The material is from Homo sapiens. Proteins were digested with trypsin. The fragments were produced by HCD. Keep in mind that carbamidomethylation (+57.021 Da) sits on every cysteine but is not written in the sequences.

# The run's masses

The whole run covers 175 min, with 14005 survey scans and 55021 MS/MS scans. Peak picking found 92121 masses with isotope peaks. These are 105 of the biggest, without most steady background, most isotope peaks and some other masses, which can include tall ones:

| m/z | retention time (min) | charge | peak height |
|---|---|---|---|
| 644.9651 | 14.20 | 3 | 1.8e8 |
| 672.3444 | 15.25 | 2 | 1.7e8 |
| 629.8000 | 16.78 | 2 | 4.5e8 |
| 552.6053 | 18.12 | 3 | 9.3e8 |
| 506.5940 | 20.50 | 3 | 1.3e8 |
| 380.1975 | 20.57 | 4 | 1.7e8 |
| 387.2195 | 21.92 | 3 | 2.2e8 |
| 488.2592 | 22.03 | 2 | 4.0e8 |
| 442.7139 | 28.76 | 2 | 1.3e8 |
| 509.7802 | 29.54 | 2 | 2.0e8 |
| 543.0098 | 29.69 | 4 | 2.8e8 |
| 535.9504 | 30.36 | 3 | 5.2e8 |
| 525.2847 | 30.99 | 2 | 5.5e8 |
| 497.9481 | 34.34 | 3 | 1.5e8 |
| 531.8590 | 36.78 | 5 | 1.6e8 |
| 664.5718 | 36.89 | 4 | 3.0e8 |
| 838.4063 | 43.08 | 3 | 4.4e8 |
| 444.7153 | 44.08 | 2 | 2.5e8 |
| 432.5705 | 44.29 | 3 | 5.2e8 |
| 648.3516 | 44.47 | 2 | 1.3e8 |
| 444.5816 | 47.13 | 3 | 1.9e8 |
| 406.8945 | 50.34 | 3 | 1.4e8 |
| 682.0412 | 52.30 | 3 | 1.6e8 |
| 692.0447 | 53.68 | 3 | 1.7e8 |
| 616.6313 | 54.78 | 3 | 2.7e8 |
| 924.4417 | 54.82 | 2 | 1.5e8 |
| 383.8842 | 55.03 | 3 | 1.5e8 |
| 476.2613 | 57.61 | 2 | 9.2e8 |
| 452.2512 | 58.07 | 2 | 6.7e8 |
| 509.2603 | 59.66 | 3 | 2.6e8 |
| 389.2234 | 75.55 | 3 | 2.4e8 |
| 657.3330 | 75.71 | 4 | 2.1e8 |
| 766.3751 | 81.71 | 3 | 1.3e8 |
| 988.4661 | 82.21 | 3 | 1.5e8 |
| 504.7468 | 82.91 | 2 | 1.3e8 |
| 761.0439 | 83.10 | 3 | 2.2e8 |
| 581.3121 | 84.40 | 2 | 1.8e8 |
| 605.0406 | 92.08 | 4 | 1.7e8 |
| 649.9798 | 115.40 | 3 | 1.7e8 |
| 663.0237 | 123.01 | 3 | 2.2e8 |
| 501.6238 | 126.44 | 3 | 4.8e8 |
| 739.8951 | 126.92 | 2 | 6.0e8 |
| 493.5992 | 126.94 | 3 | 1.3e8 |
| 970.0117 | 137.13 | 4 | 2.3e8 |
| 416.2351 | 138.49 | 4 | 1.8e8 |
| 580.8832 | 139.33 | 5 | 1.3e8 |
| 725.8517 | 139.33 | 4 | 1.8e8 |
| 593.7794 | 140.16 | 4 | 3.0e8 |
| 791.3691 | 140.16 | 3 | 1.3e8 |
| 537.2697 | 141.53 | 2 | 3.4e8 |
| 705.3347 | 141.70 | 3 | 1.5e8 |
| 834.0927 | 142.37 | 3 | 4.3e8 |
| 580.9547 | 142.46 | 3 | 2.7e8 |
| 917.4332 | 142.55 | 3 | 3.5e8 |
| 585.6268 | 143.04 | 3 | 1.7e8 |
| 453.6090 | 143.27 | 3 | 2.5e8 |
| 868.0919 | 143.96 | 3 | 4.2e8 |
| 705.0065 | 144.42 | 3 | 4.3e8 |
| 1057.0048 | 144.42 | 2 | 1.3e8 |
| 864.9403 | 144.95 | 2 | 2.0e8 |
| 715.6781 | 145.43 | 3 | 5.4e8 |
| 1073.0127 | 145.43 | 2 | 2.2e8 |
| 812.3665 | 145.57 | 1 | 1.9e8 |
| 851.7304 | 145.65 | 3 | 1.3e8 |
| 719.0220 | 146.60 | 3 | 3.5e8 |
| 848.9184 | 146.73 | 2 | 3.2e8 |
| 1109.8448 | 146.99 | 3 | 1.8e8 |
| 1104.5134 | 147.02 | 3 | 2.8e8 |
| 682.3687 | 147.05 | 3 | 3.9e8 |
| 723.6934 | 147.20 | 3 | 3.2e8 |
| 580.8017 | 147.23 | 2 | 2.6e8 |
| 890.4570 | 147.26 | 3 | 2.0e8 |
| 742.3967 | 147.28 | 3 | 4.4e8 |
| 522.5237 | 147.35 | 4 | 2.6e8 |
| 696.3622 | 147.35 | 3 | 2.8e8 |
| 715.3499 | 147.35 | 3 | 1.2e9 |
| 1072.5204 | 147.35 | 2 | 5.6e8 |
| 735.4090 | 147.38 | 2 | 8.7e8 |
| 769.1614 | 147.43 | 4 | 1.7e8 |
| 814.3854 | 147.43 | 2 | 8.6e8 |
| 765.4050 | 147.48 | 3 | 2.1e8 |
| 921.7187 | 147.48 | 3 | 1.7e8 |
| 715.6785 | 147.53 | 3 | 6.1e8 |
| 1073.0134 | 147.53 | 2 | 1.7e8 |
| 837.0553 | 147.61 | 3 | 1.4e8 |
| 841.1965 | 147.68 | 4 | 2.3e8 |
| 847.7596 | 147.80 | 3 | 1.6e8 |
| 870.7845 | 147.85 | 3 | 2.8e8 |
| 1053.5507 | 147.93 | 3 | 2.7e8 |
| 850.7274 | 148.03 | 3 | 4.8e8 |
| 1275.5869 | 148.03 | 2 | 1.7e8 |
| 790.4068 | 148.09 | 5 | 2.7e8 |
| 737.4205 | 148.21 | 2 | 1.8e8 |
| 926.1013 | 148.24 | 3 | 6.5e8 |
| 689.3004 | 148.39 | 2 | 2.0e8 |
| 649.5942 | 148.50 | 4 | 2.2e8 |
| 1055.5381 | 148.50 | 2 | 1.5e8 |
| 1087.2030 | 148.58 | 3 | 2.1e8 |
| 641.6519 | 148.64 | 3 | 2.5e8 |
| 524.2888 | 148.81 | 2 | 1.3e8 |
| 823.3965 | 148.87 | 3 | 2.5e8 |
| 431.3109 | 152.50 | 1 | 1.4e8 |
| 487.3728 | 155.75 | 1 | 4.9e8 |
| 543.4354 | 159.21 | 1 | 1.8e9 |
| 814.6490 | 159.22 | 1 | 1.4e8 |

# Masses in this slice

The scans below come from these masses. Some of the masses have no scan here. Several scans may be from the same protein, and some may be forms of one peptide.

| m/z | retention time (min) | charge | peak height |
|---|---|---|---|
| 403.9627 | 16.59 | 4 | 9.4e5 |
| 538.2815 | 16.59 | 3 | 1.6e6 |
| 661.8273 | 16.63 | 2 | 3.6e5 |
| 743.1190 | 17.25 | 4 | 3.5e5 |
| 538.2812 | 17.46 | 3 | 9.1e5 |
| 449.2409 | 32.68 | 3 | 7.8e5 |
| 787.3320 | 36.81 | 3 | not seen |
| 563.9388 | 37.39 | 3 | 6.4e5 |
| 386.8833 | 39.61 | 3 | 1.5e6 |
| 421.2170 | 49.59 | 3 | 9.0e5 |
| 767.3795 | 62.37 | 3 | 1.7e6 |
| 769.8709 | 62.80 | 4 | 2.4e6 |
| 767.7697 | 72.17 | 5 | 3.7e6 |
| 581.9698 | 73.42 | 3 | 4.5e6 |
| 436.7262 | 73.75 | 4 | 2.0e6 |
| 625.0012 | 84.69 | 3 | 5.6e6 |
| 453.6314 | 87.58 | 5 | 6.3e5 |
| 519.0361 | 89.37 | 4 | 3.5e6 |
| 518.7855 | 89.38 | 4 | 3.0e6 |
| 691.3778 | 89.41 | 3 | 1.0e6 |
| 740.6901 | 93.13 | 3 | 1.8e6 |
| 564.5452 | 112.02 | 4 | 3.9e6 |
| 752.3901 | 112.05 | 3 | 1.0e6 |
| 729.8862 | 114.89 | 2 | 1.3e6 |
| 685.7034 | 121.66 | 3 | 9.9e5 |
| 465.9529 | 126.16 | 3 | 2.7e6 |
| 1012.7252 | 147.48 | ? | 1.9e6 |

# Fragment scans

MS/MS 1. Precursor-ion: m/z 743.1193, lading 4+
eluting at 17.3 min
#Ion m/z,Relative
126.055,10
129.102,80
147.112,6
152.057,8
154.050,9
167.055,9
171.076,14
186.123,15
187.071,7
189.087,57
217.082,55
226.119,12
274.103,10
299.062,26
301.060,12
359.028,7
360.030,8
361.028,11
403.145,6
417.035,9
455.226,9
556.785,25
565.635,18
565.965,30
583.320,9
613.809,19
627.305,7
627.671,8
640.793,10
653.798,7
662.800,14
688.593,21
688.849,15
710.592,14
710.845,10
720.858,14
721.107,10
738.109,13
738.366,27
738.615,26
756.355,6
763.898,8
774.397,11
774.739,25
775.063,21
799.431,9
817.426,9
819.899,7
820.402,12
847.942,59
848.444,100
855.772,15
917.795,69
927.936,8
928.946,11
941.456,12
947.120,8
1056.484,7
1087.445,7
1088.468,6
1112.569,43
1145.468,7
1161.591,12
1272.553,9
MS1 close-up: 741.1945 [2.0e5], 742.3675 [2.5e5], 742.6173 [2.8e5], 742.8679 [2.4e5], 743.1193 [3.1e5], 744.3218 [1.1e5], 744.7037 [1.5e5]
Ranking:
- SEGEDKPQSEGKPASQAKPESQPRAAEK with an M+3 precursor 90%
From: Transcription elongation factor A protein-like 5 (TCEAL5, Q5H9L2)
Peaks accounted for: 147.112 = y1+, 799.431 = y7+, 1112.569 = y10+, 556.785 = y10++, 763.898 = y14++, 847.942 = y16++, 565.635 = y16+++, 774.397 = y22+++, 217.082 = b2+, 274.103 = b3+, 403.145 = b4+, 1087.445 = b10+, 1272.553 = b12+, 927.936 = b18++, 129.102 = y1-H2O+, 189.087 = a2+, 738.109 = precursor-NH3++++, 455.226 = int(PASQA), 583.320 = int(PASQAK), 627.305 = int(PQSEGK), 565.965 = y16+++ isotope, 738.366 = precursor-NH3++++ isotope, 738.615 = precursor-NH3++++ 2nd isotope, 848.444 = y16++ isotope

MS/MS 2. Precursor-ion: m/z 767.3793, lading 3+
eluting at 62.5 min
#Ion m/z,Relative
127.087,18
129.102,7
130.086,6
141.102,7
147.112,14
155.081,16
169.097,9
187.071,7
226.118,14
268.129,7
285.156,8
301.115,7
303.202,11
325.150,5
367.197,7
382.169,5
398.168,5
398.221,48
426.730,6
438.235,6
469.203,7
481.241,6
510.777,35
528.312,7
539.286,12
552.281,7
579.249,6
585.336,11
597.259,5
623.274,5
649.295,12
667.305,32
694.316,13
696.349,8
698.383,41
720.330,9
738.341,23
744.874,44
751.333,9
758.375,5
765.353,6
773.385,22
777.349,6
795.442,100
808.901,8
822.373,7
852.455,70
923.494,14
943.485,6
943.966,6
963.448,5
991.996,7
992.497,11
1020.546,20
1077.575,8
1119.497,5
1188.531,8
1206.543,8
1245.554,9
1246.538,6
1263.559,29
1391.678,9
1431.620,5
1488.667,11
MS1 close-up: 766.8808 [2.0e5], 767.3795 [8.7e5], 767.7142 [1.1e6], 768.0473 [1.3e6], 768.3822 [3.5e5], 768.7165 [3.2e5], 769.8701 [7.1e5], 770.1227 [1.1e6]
Ranking: no reliable match

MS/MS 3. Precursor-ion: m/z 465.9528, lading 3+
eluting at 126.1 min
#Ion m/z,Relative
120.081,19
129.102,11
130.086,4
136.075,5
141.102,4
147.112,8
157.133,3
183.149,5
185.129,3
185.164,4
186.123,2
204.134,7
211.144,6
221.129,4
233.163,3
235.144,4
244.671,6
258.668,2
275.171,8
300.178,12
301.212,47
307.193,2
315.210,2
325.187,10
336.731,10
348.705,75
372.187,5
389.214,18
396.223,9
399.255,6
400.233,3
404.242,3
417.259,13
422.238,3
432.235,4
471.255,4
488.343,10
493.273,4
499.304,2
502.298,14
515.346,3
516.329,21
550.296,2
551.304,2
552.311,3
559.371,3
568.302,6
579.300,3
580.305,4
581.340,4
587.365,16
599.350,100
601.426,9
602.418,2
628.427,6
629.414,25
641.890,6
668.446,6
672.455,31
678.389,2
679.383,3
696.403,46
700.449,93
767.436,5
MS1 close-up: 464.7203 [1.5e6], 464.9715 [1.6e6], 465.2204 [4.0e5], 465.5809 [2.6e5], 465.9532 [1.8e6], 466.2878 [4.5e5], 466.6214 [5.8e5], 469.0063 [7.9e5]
Ranking:
- LFRVIAPPLNAGK 99%
From: Vacuolar protein sorting-associated protein 8 homolog (VPS8, Q8N3P4)
Peaks accounted for: 147.112 = y1+, 204.134 = y2+, 275.171 = y3+, 389.214 = y4+, 502.298 = y5+, 599.350 = y6+, 300.178 = y6++, 696.403 = y7+, 348.705 = y7++, 767.436 = y8+, 641.890 = y12++, 417.259 = b3+, 516.329 = b4+, 258.668 = b4++, 629.414 = b5+, 315.210 = b5++, 700.449 = b6+, 399.255 = b7++, 129.102 = y1-H2O+, 130.086 = y1-NH3+, 186.123 = y2-H2O+, 372.187 = y4-NH3+, 400.233 = b3-NH3+, 499.304 = b4-NH3+, 233.163 = a2+, 672.455 = a6+, 157.133 = int(IA-CO), 183.149 = int(PL-CO), 185.129 = int(IA), 211.144 = int(PL), 325.187 = int(PLN), 396.223 = int(PLNA), 422.238 = int(PPLN), 493.273 = int(PPLNA), 550.296 = int(PPLNAG), 120.081 = imm. F

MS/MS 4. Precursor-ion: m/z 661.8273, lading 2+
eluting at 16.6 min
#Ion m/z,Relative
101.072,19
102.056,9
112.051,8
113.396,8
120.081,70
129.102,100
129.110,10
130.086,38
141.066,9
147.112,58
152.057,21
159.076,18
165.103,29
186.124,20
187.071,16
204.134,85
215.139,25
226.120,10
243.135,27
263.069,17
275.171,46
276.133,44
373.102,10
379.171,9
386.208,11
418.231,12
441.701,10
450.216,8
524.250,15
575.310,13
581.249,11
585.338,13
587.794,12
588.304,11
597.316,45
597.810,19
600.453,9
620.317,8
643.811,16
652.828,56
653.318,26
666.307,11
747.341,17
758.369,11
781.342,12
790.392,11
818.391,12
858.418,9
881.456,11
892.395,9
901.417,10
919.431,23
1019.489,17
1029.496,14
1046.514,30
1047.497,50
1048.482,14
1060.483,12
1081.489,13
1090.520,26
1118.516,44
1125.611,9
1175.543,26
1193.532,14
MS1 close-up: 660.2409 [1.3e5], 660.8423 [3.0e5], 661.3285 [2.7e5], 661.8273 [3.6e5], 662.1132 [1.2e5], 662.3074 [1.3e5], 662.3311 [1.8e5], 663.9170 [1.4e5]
Ranking:
- FQAERDATQAGK with an M+1 precursor 98%
From: Islet cell autoantigen 1-like protein (ICA1L, Q8NDH6)
Peaks accounted for: 147.112 = y1+, 204.134 = y2+, 275.171 = y3+, 575.310 = y6+, 1046.514 = y10+, 587.794 = y11++, 276.133 = b2+, 747.341 = b6+, 818.391 = b7+, 919.431 = b8+, 1047.497 = b9+, 524.250 = b9++, 1118.516 = b10+, 1175.543 = b11+, 129.102 = y1-H2O+, 130.086 = y1-NH3+, 186.124 = y2-H2O+, 386.208 = y4-NH3+, 1029.496 = y10-NH3+, 901.417 = b8-H2O+, 1019.489 = a9+, 1090.520 = a10+, 159.076 = int(DA-CO), 187.071 = int(DA), 101.072 = imm. Q, 102.056 = imm. E, 120.081 = imm. F

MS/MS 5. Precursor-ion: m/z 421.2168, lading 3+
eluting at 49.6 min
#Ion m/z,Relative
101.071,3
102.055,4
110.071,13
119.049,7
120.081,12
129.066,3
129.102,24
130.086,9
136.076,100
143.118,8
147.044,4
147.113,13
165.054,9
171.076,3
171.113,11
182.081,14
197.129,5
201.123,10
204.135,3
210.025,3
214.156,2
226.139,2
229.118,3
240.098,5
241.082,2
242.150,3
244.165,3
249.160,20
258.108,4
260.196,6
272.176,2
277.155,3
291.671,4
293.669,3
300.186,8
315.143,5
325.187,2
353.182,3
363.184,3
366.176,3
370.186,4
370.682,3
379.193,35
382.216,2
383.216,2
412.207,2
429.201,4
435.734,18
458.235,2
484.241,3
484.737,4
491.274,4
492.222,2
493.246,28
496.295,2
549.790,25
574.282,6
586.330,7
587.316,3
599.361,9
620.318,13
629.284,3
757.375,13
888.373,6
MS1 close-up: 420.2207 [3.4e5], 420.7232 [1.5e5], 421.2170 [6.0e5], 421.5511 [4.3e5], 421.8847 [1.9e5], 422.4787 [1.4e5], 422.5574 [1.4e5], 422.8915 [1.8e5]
Ranking:
- YLDIHERMGK 99%
From: Mitochondrial import inner membrane translocase subunit Tim10 (TIMM10, P62072)
Peaks accounted for: 147.113 = y1+, 204.135 = y2+, 491.274 = y4+, 620.318 = y5+, 757.375 = y6+, 379.193 = y6++, 435.734 = y7++, 493.246 = y8++, 549.790 = y9++, 277.155 = b2+, 129.102 = y1-H2O+, 130.086 = y1-NH3+, 370.186 = y6-H2O++, 370.682 = y6-NH3++, 484.241 = y8-H2O++, 484.737 = y8-NH3++, 249.160 = a2+, 201.123 = int(LD-CO), 229.118 = int(LD), 366.176 = int(DIH), 102.055 = imm. E, 110.071 = imm. H, 136.076 = imm. Y

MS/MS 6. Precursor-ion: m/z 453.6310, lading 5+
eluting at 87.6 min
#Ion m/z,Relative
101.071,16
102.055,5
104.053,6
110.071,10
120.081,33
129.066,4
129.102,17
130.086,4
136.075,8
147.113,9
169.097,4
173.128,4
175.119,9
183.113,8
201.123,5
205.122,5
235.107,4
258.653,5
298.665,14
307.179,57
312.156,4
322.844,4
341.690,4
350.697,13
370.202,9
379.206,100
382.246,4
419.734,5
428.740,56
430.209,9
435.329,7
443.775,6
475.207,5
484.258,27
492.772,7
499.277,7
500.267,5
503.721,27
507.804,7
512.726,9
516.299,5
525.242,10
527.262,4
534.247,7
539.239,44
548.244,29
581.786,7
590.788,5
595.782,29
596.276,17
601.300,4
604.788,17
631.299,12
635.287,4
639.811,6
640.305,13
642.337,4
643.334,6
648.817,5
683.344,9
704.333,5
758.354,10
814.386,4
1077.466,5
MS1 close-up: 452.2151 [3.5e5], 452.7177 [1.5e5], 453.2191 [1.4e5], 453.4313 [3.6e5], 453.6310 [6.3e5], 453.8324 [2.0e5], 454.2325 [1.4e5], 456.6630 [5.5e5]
Ranking: no peptide assigned

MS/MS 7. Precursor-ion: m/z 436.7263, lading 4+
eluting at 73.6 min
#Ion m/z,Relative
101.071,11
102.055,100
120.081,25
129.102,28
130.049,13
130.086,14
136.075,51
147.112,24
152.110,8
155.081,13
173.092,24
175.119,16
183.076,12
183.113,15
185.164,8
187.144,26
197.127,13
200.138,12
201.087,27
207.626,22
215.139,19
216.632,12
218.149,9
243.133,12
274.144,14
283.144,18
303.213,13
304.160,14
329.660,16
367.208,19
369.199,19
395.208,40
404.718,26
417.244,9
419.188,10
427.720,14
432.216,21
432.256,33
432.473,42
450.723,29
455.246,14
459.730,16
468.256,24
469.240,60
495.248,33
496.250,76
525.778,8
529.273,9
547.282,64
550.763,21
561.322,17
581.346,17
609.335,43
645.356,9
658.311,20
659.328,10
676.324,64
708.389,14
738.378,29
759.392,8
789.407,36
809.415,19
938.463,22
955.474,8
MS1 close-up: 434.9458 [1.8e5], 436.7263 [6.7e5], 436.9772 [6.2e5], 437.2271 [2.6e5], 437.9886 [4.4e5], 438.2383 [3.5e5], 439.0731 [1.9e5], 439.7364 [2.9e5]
Ranking:
- QVRELEAELEDERK 99%
From: Myosin-10 (MYH10, P35580)
Peaks accounted for: 147.112 = y1+, 303.213 = y2+, 152.110 = y2++, 432.256 = y3+, 216.632 = y3++, 547.282 = y4+, 274.144 = y4++, 676.324 = y5+, 789.407 = y6+, 395.208 = y6++, 459.730 = y7++, 495.248 = y8++, 955.474 = b8+, 129.102 = y1-H2O+, 130.086 = y1-NH3+, 207.626 = y3-H2O++, 529.273 = y4-H2O+, 658.311 = y5-H2O+, 329.660 = y5-H2O++, 450.723 = y7-H2O++, 550.763 = y9-H2O++, 367.208 = b3-NH3+, 496.250 = b4-NH3+, 609.335 = b5-NH3+, 738.378 = b6-NH3+, 369.199 = b6-H2O++, 809.415 = b7-NH3+, 404.718 = b7-H2O++, 938.463 = b8-NH3+, 469.240 = b8-H2O++, 525.778 = b9-H2O++, 101.071 = a1+, 200.138 = a2+, 432.473 = precursor-NH3++++, 173.092 = int(EA-CO), 183.076 = int(EA-H2O), 201.087 = int(EA), 215.139 = int(EL-CO), 243.133 = int(EL), 102.055 = imm. E

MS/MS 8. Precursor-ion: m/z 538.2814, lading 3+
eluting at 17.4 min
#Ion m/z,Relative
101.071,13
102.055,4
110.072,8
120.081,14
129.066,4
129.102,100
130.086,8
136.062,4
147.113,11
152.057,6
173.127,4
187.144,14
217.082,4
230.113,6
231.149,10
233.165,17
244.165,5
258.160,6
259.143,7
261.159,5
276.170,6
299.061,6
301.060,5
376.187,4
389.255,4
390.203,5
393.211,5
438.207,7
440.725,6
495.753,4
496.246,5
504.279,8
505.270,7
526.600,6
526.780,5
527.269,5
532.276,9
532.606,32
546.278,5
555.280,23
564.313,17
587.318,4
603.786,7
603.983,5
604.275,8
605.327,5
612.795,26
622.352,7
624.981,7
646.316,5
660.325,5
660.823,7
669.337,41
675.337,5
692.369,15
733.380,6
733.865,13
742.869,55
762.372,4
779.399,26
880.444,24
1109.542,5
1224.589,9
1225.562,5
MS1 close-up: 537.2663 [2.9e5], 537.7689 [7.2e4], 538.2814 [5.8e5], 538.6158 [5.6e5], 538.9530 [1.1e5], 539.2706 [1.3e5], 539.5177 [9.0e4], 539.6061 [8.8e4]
Ranking:
- KFIDTQTSQSRSSK 99%
From: Protein unc-13 homolog C (UNC13C, Q8NB66)
Peaks accounted for: 147.113 = y1+, 564.313 = y5+, 692.369 = y6+, 779.399 = y7+, 390.203 = y7++, 880.444 = y8+, 440.725 = y8++, 1109.542 = y10+, 555.280 = y10++, 1224.589 = y11+, 612.795 = y11++, 669.337 = y12++, 742.869 = y13++, 276.170 = b2+, 389.255 = b3+, 504.279 = b4+, 605.327 = b5+, 733.380 = b6+, 733.865 = b13++, 129.102 = y1-H2O+, 130.086 = y1-NH3+, 675.337 = y6-NH3+, 762.372 = y7-NH3+, 495.753 = y9-H2O++, 496.246 = y9-NH3++, 546.278 = y10-H2O++, 603.786 = y11-H2O++, 604.275 = y11-NH3++, 660.325 = y12-H2O++, 660.823 = y12-NH3++, 258.160 = b2-H2O+, 259.143 = b2-NH3+, 587.318 = b5-H2O+, 532.276 = precursor-H2O+++, 532.606 = precursor-NH3+++, 217.082 = int(DT), 230.113 = int(TQ), 233.165 = int(FI-CO), 261.159 = int(FI), 376.187 = int(FID), 101.071 = imm. Q, 120.081 = imm. F

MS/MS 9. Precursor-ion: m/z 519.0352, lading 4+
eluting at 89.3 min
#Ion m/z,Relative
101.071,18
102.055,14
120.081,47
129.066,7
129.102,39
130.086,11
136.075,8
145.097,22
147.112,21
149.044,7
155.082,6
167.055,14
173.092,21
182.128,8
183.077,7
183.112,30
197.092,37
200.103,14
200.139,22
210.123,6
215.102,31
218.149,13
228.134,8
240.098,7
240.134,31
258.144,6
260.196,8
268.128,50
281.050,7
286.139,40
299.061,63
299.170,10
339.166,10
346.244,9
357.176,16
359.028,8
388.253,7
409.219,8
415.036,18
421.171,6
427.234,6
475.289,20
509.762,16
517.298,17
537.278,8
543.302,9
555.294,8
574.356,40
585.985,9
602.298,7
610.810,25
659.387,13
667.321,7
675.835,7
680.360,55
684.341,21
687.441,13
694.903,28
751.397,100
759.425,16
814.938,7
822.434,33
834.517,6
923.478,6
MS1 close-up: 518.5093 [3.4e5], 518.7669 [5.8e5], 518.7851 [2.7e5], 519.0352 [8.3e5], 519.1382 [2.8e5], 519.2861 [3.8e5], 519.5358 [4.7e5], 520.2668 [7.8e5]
Ranking:
- QVAQQEAQRAQFLVEKAK with an M+1 precursor 99%
From: Prohibitin-2 (PHB2, Q99623)
Peaks accounted for: 147.112 = y1+, 218.149 = y2+, 346.244 = y3+, 475.289 = y4+, 574.356 = y5+, 687.441 = y6+, 834.517 = y7+, 517.298 = y9++, 659.387 = y11++, 694.903 = y12++, 759.425 = y13++, 228.134 = b2+, 299.170 = b3+, 427.234 = b4+, 555.294 = b5+, 684.341 = b6+, 129.102 = y1-H2O+, 130.086 = y1-NH3+, 814.938 = y14-NH3++, 210.123 = b2-H2O+, 409.219 = b4-H2O+, 537.278 = b5-H2O+, 610.810 = b11-H2O++, 101.071 = a1+, 200.139 = a2+, 102.055 = imm. E, 120.081 = imm. F

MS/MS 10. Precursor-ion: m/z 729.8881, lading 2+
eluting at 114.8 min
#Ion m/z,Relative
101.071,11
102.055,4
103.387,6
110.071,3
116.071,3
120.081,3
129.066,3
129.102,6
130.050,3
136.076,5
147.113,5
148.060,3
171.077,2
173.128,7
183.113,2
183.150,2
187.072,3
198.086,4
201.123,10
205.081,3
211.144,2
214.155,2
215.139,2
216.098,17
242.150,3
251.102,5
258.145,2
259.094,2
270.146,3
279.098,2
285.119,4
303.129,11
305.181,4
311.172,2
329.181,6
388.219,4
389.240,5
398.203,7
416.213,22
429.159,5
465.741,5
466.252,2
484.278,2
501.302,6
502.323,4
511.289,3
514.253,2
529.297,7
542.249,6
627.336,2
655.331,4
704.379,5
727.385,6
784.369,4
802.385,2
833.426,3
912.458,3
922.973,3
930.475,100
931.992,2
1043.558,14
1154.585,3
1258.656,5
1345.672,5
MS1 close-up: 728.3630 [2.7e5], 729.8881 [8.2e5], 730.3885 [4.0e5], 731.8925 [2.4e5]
Ranking:
- ISSQLPESDILEK 99%
From: Protein unc-13 homolog C (UNC13C, Q8NB66)
Peaks accounted for: 147.113 = y1+, 389.240 = y3+, 502.323 = y4+, 704.379 = y6+, 833.426 = y7+, 930.475 = y8+, 465.741 = y8++, 1043.558 = y9+, 1258.656 = y11+, 1345.672 = y12+, 201.123 = b2+, 416.213 = b4+, 529.297 = b5+, 129.102 = y1-H2O+, 258.145 = y2-H2O+, 912.458 = y8-H2O+, 1154.585 = y10-NH3+, 183.113 = b2-H2O+, 270.146 = b3-H2O+, 398.203 = b4-H2O+, 511.289 = b5-H2O+, 173.128 = a2+, 388.219 = a4+, 501.302 = a5+, 183.150 = int(LP-CO), 198.086 = int(SQ-H2O), 211.144 = int(LP), 214.155 = int(QL-CO), 216.098 = int(SQ), 242.150 = int(QL), 285.119 = int(SSQ-H2O), 303.129 = int(SSQ), 311.172 = int(SQL-H2O), 329.181 = int(SQL), 429.159 = int(PESD), 655.331 = int(PESDIL), 101.071 = imm. Q, 102.055 = imm. E

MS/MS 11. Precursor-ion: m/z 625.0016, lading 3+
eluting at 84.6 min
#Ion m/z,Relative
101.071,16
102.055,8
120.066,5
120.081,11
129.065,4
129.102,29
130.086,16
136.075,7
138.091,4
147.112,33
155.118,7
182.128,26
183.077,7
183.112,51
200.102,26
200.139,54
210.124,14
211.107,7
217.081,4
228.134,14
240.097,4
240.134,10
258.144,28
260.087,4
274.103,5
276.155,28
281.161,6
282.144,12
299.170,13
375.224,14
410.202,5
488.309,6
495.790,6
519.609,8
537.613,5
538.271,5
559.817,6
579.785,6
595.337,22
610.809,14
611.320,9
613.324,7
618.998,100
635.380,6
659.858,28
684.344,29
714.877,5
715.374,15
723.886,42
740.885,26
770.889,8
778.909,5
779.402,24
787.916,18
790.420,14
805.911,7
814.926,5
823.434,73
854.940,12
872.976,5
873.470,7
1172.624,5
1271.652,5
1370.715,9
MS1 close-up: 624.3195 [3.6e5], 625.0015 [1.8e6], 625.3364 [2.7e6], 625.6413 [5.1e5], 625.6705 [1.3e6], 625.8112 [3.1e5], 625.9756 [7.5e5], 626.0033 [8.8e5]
Ranking:
- QVAQQEAQRAQFLVEK 99%
From: Prohibitin-2 (PHB2, Q99623)
Peaks accounted for: 147.112 = y1+, 276.155 = y2+, 375.224 = y3+, 488.309 = y4+, 635.380 = y5+, 495.790 = y8++, 559.817 = y9++, 595.337 = y10++, 659.858 = y11++, 723.886 = y12++, 787.916 = y13++, 823.434 = y14++, 872.976 = y15++, 228.134 = b2+, 299.170 = b3+, 129.102 = y1-H2O+, 130.086 = y1-NH3+, 258.144 = y2-H2O+, 714.877 = y12-H2O++, 715.374 = y12-NH3++, 778.909 = y13-H2O++, 779.402 = y13-NH3++, 814.926 = y14-NH3++, 210.124 = b2-H2O+, 211.107 = b2-NH3+, 281.161 = b3-H2O+, 282.144 = b3-NH3+, 410.202 = b4-NH3+, 610.809 = b11-H2O++, 740.885 = b13-H2O++, 790.420 = b14-H2O++, 854.940 = b15-H2O++, 101.071 = a1+, 200.139 = a2+, 618.998 = precursor-H2O+++, 200.102 = int(AQ), 102.055 = imm. E, 120.081 = imm. F

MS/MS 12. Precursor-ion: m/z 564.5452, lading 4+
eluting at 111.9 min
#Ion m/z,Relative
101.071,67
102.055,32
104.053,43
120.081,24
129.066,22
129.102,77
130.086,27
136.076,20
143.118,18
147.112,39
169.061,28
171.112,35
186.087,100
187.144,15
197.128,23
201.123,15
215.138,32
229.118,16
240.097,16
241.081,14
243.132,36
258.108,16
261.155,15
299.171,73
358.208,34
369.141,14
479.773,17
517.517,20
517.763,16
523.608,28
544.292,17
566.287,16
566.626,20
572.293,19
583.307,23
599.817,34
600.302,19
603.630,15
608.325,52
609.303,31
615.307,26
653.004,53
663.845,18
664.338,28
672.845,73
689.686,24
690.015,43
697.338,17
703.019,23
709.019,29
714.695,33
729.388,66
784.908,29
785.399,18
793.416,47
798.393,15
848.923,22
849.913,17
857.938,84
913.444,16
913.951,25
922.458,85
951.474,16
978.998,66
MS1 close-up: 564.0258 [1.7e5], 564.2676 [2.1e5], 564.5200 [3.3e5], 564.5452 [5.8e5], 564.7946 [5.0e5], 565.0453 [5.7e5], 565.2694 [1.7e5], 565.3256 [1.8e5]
Ranking:
- IGQLEEQLEQEAKERAAANK 99%
From: Myosin-10 (MYH10, P35580)
Peaks accounted for: 147.112 = y1+, 261.155 = y2+, 479.773 = y9++, 544.292 = y10++, 608.325 = y11++, 672.845 = y12++, 729.388 = y13++, 793.416 = y14++, 857.938 = y15++, 572.293 = y15+++, 922.458 = y16++, 615.307 = y16+++, 978.998 = y17++, 653.004 = y17+++, 714.695 = y19+++, 171.112 = b2+, 299.171 = b3+, 798.393 = b7+, 129.102 = y1-H2O+, 130.086 = y1-NH3+, 599.817 = y11-NH3++, 663.845 = y12-H2O++, 664.338 = y12-NH3++, 784.908 = y14-NH3++, 913.951 = y16-NH3++, 143.118 = a2+, 186.087 = int(GQ), 215.138 = int(LE-CO), 240.097 = int(EQ-H2O), 243.132 = int(LE), 258.108 = int(EQ), 101.071 = imm. Q, 102.055 = imm. E

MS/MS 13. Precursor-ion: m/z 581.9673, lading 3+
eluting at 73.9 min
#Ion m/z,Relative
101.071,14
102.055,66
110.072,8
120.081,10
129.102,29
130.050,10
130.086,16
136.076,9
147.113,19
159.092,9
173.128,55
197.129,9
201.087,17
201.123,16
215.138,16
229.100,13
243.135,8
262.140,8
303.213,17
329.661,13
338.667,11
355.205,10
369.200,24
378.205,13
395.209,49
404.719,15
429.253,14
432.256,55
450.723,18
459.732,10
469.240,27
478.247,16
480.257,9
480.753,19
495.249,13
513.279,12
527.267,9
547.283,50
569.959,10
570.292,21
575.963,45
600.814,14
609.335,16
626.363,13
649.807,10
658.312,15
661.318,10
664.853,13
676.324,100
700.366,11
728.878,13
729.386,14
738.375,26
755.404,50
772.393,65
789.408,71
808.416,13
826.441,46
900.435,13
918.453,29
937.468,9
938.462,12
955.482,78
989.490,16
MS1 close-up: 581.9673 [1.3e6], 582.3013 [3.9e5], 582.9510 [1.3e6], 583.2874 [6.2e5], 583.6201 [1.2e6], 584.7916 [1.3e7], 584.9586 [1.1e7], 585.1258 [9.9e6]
Same neutral mass as scan 7, in a different charge state and at about the same time. The peaks in common include that scan's y2+, y3+, y4+, y5+, y6+, y6++, y7++ and y8++.
Ranking:
- QVRELEAELEDERK 99%
From: Myosin-10 (MYH10, P35580)
Peaks accounted for: 147.113 = y1+, 303.213 = y2+, 432.256 = y3+, 547.283 = y4+, 676.324 = y5+, 338.667 = y5++, 789.408 = y6+, 395.209 = y6++, 918.453 = y7+, 459.732 = y7++, 989.490 = y8+, 495.249 = y8++, 808.416 = y13++, 513.279 = b4+, 626.363 = b5+, 755.404 = b6+, 378.205 = b6++, 826.441 = b7+, 955.482 = b8+, 478.247 = b8++, 129.102 = y1-H2O+, 130.086 = y1-NH3+, 658.312 = y5-H2O+, 329.661 = y5-H2O++, 772.393 = y6-NH3+, 900.435 = y7-H2O+, 450.723 = y7-H2O++, 609.335 = b5-NH3+, 738.375 = b6-NH3+, 369.200 = b6-H2O++, 404.719 = b7-H2O++, 937.468 = b8-H2O+, 938.462 = b8-NH3+, 469.240 = b8-H2O++, 101.071 = a1+, 575.963 = precursor-H2O+++, 201.087 = int(EA), 215.138 = int(EL-CO), 243.135 = int(EL), 102.055 = imm. E

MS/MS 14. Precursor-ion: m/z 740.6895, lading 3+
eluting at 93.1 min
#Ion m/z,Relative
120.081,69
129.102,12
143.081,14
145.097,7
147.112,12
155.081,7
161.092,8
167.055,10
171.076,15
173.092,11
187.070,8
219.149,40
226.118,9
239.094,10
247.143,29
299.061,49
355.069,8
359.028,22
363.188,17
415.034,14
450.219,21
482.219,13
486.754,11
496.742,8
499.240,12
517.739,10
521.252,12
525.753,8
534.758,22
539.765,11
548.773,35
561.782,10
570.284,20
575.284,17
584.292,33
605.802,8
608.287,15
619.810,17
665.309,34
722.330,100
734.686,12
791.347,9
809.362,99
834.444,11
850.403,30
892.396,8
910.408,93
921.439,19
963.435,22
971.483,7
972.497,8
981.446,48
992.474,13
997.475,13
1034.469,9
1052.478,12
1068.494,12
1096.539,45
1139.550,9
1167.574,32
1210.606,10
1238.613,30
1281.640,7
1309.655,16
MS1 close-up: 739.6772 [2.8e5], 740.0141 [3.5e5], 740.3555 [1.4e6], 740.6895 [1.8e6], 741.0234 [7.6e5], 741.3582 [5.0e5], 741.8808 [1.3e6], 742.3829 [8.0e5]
Ranking:
- VFSVRGTSFDAAATSGGSASSEK with an M+1 precursor 99%
From: Electron transfer flavoprotein subunit alpha, mitochondrial (ETFA, P13804)
Peaks accounted for: 147.112 = y1+, 363.188 = y3+, 450.219 = y4+, 521.252 = y5+, 608.287 = y6+, 665.309 = y7+, 722.330 = y8+, 809.362 = y9+, 910.408 = y10+, 981.446 = y11+, 1052.478 = y12+, 247.143 = b2+, 834.444 = b8+, 1096.539 = b10+, 548.773 = b10++, 1167.574 = b11+, 584.292 = b11++, 1238.613 = b12+, 619.810 = b12++, 1309.655 = b13+, 129.102 = y1-H2O+, 173.092 = y3-H2O++, 791.347 = y9-H2O+, 892.396 = y10-H2O+, 963.435 = y11-H2O+, 482.219 = y11-H2O++, 1034.469 = y12-H2O+, 517.739 = y12-H2O++, 539.765 = b10-H2O++, 575.284 = b11-H2O++, 219.149 = a2+, 734.686 = precursor-NH3+++, 143.081 = int(AA), 187.070 = int(DA), 120.081 = imm. F

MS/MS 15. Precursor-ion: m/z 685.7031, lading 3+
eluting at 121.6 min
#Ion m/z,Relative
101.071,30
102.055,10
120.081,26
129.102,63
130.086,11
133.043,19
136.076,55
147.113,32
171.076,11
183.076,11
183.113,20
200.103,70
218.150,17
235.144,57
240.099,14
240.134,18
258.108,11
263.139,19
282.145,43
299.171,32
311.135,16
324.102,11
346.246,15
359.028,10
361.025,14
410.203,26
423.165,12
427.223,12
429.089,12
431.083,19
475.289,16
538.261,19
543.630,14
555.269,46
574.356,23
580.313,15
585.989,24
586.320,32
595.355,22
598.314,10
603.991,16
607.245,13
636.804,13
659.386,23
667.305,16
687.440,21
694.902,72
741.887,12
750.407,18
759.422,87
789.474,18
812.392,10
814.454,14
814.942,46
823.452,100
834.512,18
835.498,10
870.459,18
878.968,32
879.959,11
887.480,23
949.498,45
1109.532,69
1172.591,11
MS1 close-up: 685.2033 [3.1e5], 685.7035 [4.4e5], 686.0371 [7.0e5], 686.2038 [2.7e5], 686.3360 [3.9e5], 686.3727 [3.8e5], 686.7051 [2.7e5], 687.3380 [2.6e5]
Ranking:
- [-17.0265]-QVAQQEAQRAQFLVEKAK 99%
From: Prohibitin-2 (PHB2, Q99623)
Peaks accounted for: 147.113 = y1+, 218.150 = y2+, 346.246 = y3+, 475.289 = y4+, 574.356 = y5+, 687.440 = y6+, 834.512 = y7+, 595.355 = y10++, 659.386 = y11++, 694.902 = y12++, 759.422 = y13++, 823.452 = y14++, 887.480 = y15++, 282.145 = b3+, 410.203 = b4+, 538.261 = b5+, 667.305 = b6+, 129.102 = y1-H2O+, 130.086 = y1-NH3+, 814.454 = y14-H2O++, 814.942 = y14-NH3++, 878.968 = y15-NH3++, 183.113 = a2+, 200.103 = int(AQ), 240.099 = int(QE-H2O), 258.108 = int(QE), 299.171 = int(VAQ), 101.071 = imm. Q, 102.055 = imm. E, 120.081 = imm. F

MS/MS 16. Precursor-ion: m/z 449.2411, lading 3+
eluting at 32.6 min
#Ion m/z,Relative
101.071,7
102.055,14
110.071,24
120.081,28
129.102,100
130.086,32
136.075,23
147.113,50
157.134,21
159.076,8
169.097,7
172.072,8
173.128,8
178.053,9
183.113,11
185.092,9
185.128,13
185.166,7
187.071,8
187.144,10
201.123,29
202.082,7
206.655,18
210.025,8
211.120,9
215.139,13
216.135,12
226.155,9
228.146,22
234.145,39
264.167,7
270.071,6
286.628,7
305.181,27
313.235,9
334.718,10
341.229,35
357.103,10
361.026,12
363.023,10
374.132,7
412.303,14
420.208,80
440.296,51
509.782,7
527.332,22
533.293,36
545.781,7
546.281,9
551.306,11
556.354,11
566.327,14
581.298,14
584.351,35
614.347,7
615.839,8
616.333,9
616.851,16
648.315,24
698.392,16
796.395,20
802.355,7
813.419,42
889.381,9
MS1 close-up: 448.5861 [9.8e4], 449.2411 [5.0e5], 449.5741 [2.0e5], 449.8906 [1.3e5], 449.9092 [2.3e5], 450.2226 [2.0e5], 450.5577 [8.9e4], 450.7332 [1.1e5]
Ranking:
- ARIVSGNDLDASK 99%
From: Protein unc-13 homolog C (UNC13C, Q8NB66)
Peaks accounted for: 147.113 = y1+, 234.145 = y2+, 305.181 = y3+, 420.208 = y4+, 533.293 = y5+, 648.315 = y6+, 228.146 = b2+, 341.229 = b3+, 440.296 = b4+, 527.332 = b5+, 264.167 = b5++, 584.351 = b6+, 698.392 = b7+, 813.419 = b8+, 129.102 = y1-H2O+, 130.086 = y1-NH3+, 216.135 = y2-H2O+, 802.355 = y8-NH3+, 889.381 = y9-NH3+, 211.120 = b2-NH3+, 796.395 = b8-NH3+, 313.235 = a3+, 412.303 = a4+, 556.354 = a6+, 159.076 = int(AS), 172.072 = int(GN), 187.071 = int(DA), 374.132 = int(SGND)

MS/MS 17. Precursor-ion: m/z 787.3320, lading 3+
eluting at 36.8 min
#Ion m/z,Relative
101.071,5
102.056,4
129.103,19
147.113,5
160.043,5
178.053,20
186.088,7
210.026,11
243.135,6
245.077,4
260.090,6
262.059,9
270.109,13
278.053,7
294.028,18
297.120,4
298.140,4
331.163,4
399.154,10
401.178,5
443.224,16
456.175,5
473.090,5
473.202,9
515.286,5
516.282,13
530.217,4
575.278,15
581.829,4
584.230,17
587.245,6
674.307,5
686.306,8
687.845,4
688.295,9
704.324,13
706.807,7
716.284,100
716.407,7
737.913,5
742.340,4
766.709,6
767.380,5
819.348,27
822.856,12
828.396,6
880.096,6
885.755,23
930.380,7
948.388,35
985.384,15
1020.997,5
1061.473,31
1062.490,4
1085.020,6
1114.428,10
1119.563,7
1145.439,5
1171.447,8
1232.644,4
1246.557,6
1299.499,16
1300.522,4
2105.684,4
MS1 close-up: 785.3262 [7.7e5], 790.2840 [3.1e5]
Ranking:
- REDEGEPGDEGQLEDEGNQEK 99%
From: Transcription elongation factor A protein-like 5 (TCEAL5, Q5H9L2)
Peaks accounted for: 147.113 = y1+, 575.278 = y5+, 704.324 = y6+, 819.348 = y7+, 948.388 = y8+, 1061.473 = y9+, 1246.557 = y11+, 688.295 = y12++, 822.856 = y15++, 401.178 = b3+, 530.217 = b4+, 587.245 = b5+, 716.284 = b6+, 985.384 = b9+, 1114.428 = b10+, 1171.447 = b11+, 1299.499 = b12+, 706.807 = b13++, 129.103 = y1-H2O+, 686.306 = y6-H2O+, 930.380 = y8-H2O+, 186.088 = int(GQ), 243.135 = int(LE), 245.077 = int(ED), 270.109 = int(PGD), 399.154 = int(EPGD), 456.175 = int(PGDEG), 584.230 = int(PGDEGQ), 101.071 = imm. Q, 102.056 = imm. E

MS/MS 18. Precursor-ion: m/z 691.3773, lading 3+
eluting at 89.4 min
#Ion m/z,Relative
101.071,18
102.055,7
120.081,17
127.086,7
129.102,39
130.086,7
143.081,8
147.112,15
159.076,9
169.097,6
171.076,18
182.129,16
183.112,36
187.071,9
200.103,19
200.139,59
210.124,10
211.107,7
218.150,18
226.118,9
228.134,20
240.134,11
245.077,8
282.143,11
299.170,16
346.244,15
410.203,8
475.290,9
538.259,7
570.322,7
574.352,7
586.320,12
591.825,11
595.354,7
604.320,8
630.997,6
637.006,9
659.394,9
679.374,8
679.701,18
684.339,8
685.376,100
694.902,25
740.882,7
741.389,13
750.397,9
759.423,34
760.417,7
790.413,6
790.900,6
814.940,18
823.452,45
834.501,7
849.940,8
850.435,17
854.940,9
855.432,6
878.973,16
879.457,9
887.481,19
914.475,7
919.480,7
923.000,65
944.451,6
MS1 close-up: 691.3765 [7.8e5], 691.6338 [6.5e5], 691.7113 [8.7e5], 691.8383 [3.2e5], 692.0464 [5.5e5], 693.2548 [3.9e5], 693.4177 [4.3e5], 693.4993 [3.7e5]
Compared with scan 15, this peptide measures about 17.02 Da heavier. Shared peaks include that scan's y4+, y5+, y7+, y10++, y12++, y13++, y14++ and y15++. Moved by the same mass: that scan's b3+ to 299.170.
Ranking:
- QVAQQEAQRAQFLVEKAK 99%
From: Prohibitin-2 (PHB2, Q99623)
Peaks accounted for: 147.112 = y1+, 218.150 = y2+, 346.244 = y3+, 475.290 = y4+, 574.352 = y5+, 834.501 = y7+, 595.354 = y10++, 694.902 = y12++, 759.423 = y13++, 823.452 = y14++, 887.481 = y15++, 923.000 = y16++, 228.134 = b2+, 299.170 = b3+, 129.102 = y1-H2O+, 130.086 = y1-NH3+, 814.940 = y14-NH3++, 878.973 = y15-NH3++, 210.124 = b2-H2O+, 211.107 = b2-NH3+, 282.143 = b3-NH3+, 410.203 = b4-NH3+, 538.259 = b5-NH3+, 740.882 = b13-H2O++, 790.413 = b14-H2O++, 854.940 = b15-H2O++, 855.432 = b15-NH3++, 919.480 = b16-NH3++, 101.071 = a1+, 200.139 = a2+, 685.376 = precursor-H2O+++, 200.103 = int(AQ), 102.055 = imm. E, 120.081 = imm. F

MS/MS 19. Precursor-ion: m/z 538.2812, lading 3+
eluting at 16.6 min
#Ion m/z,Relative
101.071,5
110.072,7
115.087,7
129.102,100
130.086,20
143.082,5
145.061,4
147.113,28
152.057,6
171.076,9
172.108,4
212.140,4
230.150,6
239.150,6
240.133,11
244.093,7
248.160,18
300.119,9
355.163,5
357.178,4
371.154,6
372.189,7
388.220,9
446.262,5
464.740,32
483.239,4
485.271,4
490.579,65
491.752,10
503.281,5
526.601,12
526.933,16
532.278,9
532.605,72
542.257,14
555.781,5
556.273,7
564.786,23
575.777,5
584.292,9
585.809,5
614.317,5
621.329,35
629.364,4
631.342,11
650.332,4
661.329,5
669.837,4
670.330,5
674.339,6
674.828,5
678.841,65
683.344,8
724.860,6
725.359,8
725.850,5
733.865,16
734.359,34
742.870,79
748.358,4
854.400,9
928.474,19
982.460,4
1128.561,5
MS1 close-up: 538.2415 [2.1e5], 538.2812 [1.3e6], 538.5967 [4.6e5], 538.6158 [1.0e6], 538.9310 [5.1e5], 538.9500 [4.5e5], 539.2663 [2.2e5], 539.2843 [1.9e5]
Ranking:
- KQDIPREDQGPTTK 99%
From: Protein unc-13 homolog C (UNC13C, Q8NB66)
Peaks accounted for: 147.113 = y1+, 248.160 = y2+, 446.262 = y4+, 503.281 = y5+, 631.342 = y6+, 1128.561 = y10+, 564.786 = y10++, 621.329 = y11++, 678.841 = y12++, 742.870 = y13++, 372.189 = b3+, 485.271 = b4+, 491.752 = b8++, 555.781 = b9++, 584.292 = b10++, 683.344 = b12++, 733.865 = b13++, 129.102 = y1-H2O+, 130.086 = y1-NH3+, 230.150 = y2-H2O+, 614.317 = y6-NH3+, 556.273 = y10-NH3++, 669.837 = y12-H2O++, 670.330 = y12-NH3++, 734.359 = y13-NH3++, 239.150 = b2-H2O+, 240.133 = b2-NH3+, 355.163 = b3-NH3+, 483.239 = b8-NH3++, 575.777 = b10-NH3++, 674.339 = b12-H2O++, 674.828 = b12-NH3++, 724.860 = b13-H2O++, 725.359 = b13-NH3++, 532.278 = precursor-H2O+++, 532.605 = precursor-NH3+++, 244.093 = int(QD), 357.178 = int(QDI), 101.071 = imm. Q

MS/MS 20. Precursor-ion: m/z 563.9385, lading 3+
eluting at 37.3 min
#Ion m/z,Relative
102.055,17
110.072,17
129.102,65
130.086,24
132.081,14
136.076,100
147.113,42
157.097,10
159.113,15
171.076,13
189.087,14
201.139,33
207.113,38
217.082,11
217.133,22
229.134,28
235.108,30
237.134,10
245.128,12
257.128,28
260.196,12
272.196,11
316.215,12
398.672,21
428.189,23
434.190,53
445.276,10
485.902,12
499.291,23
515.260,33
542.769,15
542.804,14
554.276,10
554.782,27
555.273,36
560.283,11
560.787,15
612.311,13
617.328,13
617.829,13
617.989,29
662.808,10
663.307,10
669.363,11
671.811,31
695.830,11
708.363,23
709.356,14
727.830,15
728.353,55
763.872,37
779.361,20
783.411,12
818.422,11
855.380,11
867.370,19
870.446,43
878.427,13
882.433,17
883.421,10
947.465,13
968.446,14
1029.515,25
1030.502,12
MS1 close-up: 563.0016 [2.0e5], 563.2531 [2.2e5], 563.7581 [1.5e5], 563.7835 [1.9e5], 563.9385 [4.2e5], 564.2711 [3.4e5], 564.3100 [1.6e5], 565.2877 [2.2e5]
Ranking:
- YALEEHENQRLCK 99%
From: Protein unc-13 homolog C (UNC13C, Q8NB66)
Peaks accounted for: 147.113 = y1+, 818.422 = y6+, 947.465 = y7+, 542.769 = y8++, 671.811 = y10++, 728.353 = y11++, 485.902 = y11+++, 763.872 = y12++, 235.108 = b2+, 129.102 = y1-H2O+, 130.086 = y1-NH3+, 662.808 = y10-H2O++, 207.113 = a2+, 102.055 = imm. E, 110.072 = imm. H, 136.076 = imm. Y, 663.307 = y10-H2O++ isotope

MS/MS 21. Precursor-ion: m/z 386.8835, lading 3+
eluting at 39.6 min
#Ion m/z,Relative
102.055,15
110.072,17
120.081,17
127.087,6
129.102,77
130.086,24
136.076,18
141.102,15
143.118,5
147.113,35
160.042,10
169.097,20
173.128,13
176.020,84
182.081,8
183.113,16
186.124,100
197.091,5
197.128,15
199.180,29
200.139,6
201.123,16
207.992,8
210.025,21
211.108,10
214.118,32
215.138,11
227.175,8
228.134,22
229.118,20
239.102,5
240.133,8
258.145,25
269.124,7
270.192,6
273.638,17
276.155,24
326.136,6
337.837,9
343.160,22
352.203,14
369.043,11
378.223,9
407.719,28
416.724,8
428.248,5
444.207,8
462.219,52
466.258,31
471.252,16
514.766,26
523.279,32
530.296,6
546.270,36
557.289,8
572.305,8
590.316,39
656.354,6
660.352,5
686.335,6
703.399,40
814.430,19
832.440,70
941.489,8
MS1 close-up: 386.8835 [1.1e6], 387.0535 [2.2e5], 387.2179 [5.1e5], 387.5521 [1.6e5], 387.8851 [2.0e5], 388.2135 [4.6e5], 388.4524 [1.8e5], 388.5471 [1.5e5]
Ranking:
- INVEIKGEEK 99%
From: Protein unc-13 homolog C (UNC13C, Q8NB66)
Peaks accounted for: 147.113 = y1+, 276.155 = y2+, 462.219 = y4+, 590.316 = y5+, 703.399 = y6+, 352.203 = y6++, 832.440 = y7+, 416.724 = y7++, 466.258 = y8++, 523.279 = y9++, 228.134 = b2+, 129.102 = y1-H2O+, 130.086 = y1-NH3+, 258.145 = y2-H2O+, 444.207 = y4-H2O+, 572.305 = y5-H2O+, 814.430 = y7-H2O+, 407.719 = y7-H2O++, 514.766 = y9-NH3++, 211.108 = b2-NH3+, 200.139 = a2+, 343.160 = int(NVE), 428.248 = int(EIKG), 102.055 = imm. E

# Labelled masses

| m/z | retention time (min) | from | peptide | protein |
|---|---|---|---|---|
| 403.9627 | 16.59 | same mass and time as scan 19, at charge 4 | KQDIPREDQGPTTK | UNC13C |
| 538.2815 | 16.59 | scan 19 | KQDIPREDQGPTTK | UNC13C |
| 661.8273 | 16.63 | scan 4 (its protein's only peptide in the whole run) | FQAERDATQAGK with an M+1 precursor | ICA1L (rests on one peptide) |
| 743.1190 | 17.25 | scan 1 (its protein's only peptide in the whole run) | SEGEDKPQSEGKPASQAKPESQPRAAEK with an M+3 precursor | TCEAL5 (rests on one peptide) |
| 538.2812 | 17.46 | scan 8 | KFIDTQTSQSRSSK | UNC13C |
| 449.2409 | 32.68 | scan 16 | ARIVSGNDLDASK | UNC13C |
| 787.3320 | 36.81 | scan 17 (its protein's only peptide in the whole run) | REDEGEPGDEGQLEDEGNQEK | TCEAL5 (rests on one peptide) |
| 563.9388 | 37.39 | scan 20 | YALEEHENQRLCK | UNC13C |
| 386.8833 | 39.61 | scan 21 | INVEIKGEEK | UNC13C |
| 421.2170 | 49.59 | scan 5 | YLDIHERMGK | TIMM10 |
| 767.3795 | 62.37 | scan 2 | unknown | - |
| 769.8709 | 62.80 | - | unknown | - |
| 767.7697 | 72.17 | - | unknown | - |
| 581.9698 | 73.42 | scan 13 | QVRELEAELEDERK | MYH10 |
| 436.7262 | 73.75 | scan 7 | QVRELEAELEDERK | MYH10 |
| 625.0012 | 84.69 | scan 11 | QVAQQEAQRAQFLVEK | PHB2 |
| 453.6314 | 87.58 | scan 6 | unknown | - |
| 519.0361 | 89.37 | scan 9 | QVAQQEAQRAQFLVEKAK with an M+1 precursor | PHB2 |
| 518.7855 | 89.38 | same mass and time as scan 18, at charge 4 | QVAQQEAQRAQFLVEKAK | PHB2 |
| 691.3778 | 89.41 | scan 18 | QVAQQEAQRAQFLVEKAK | PHB2 |
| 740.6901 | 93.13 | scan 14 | VFSVRGTSFDAAATSGGSASSEK with an M+1 precursor | ETFA |
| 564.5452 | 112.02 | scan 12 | IGQLEEQLEQEAKERAAANK | MYH10 |
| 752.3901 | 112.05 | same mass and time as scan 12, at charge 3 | IGQLEEQLEQEAKERAAANK | MYH10 |
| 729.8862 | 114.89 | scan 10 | ISSQLPESDILEK | UNC13C |
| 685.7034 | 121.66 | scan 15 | [-17.0265]-QVAQQEAQRAQFLVEKAK | PHB2 |
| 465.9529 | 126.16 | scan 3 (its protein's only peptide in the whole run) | LFRVIAPPLNAGK | VPS8 (rests on one peptide) |
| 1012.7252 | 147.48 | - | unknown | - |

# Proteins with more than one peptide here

- Scans 1 and 17: 2 peptides of Transcription elongation factor A protein-like 5 (TCEAL5, Q5H9L2). These scans cover residues 54-74 and 78-105 of its 206 residues.
- Scans 7, 12 and 13: 2 peptides of Myosin-10 (MYH10, P35580). These scans cover residues 1597-1610 and 1823-1842 of its 1976 residues.
- Scans 8, 10, 16, 19, 20 and 21: 6 peptides of Protein unc-13 homolog C (UNC13C, Q8NB66). These scans cover residues 510-522, 1003-1015, 1346-1355, 1574-1587, 1641-1653 and 2027-2040 of its 2214 residues.
- Scans 9, 11, 15 and 18: 2 peptides of Prohibitin-2 (PHB2, Q99623). These scans cover residues 201-218 of its 299 residues.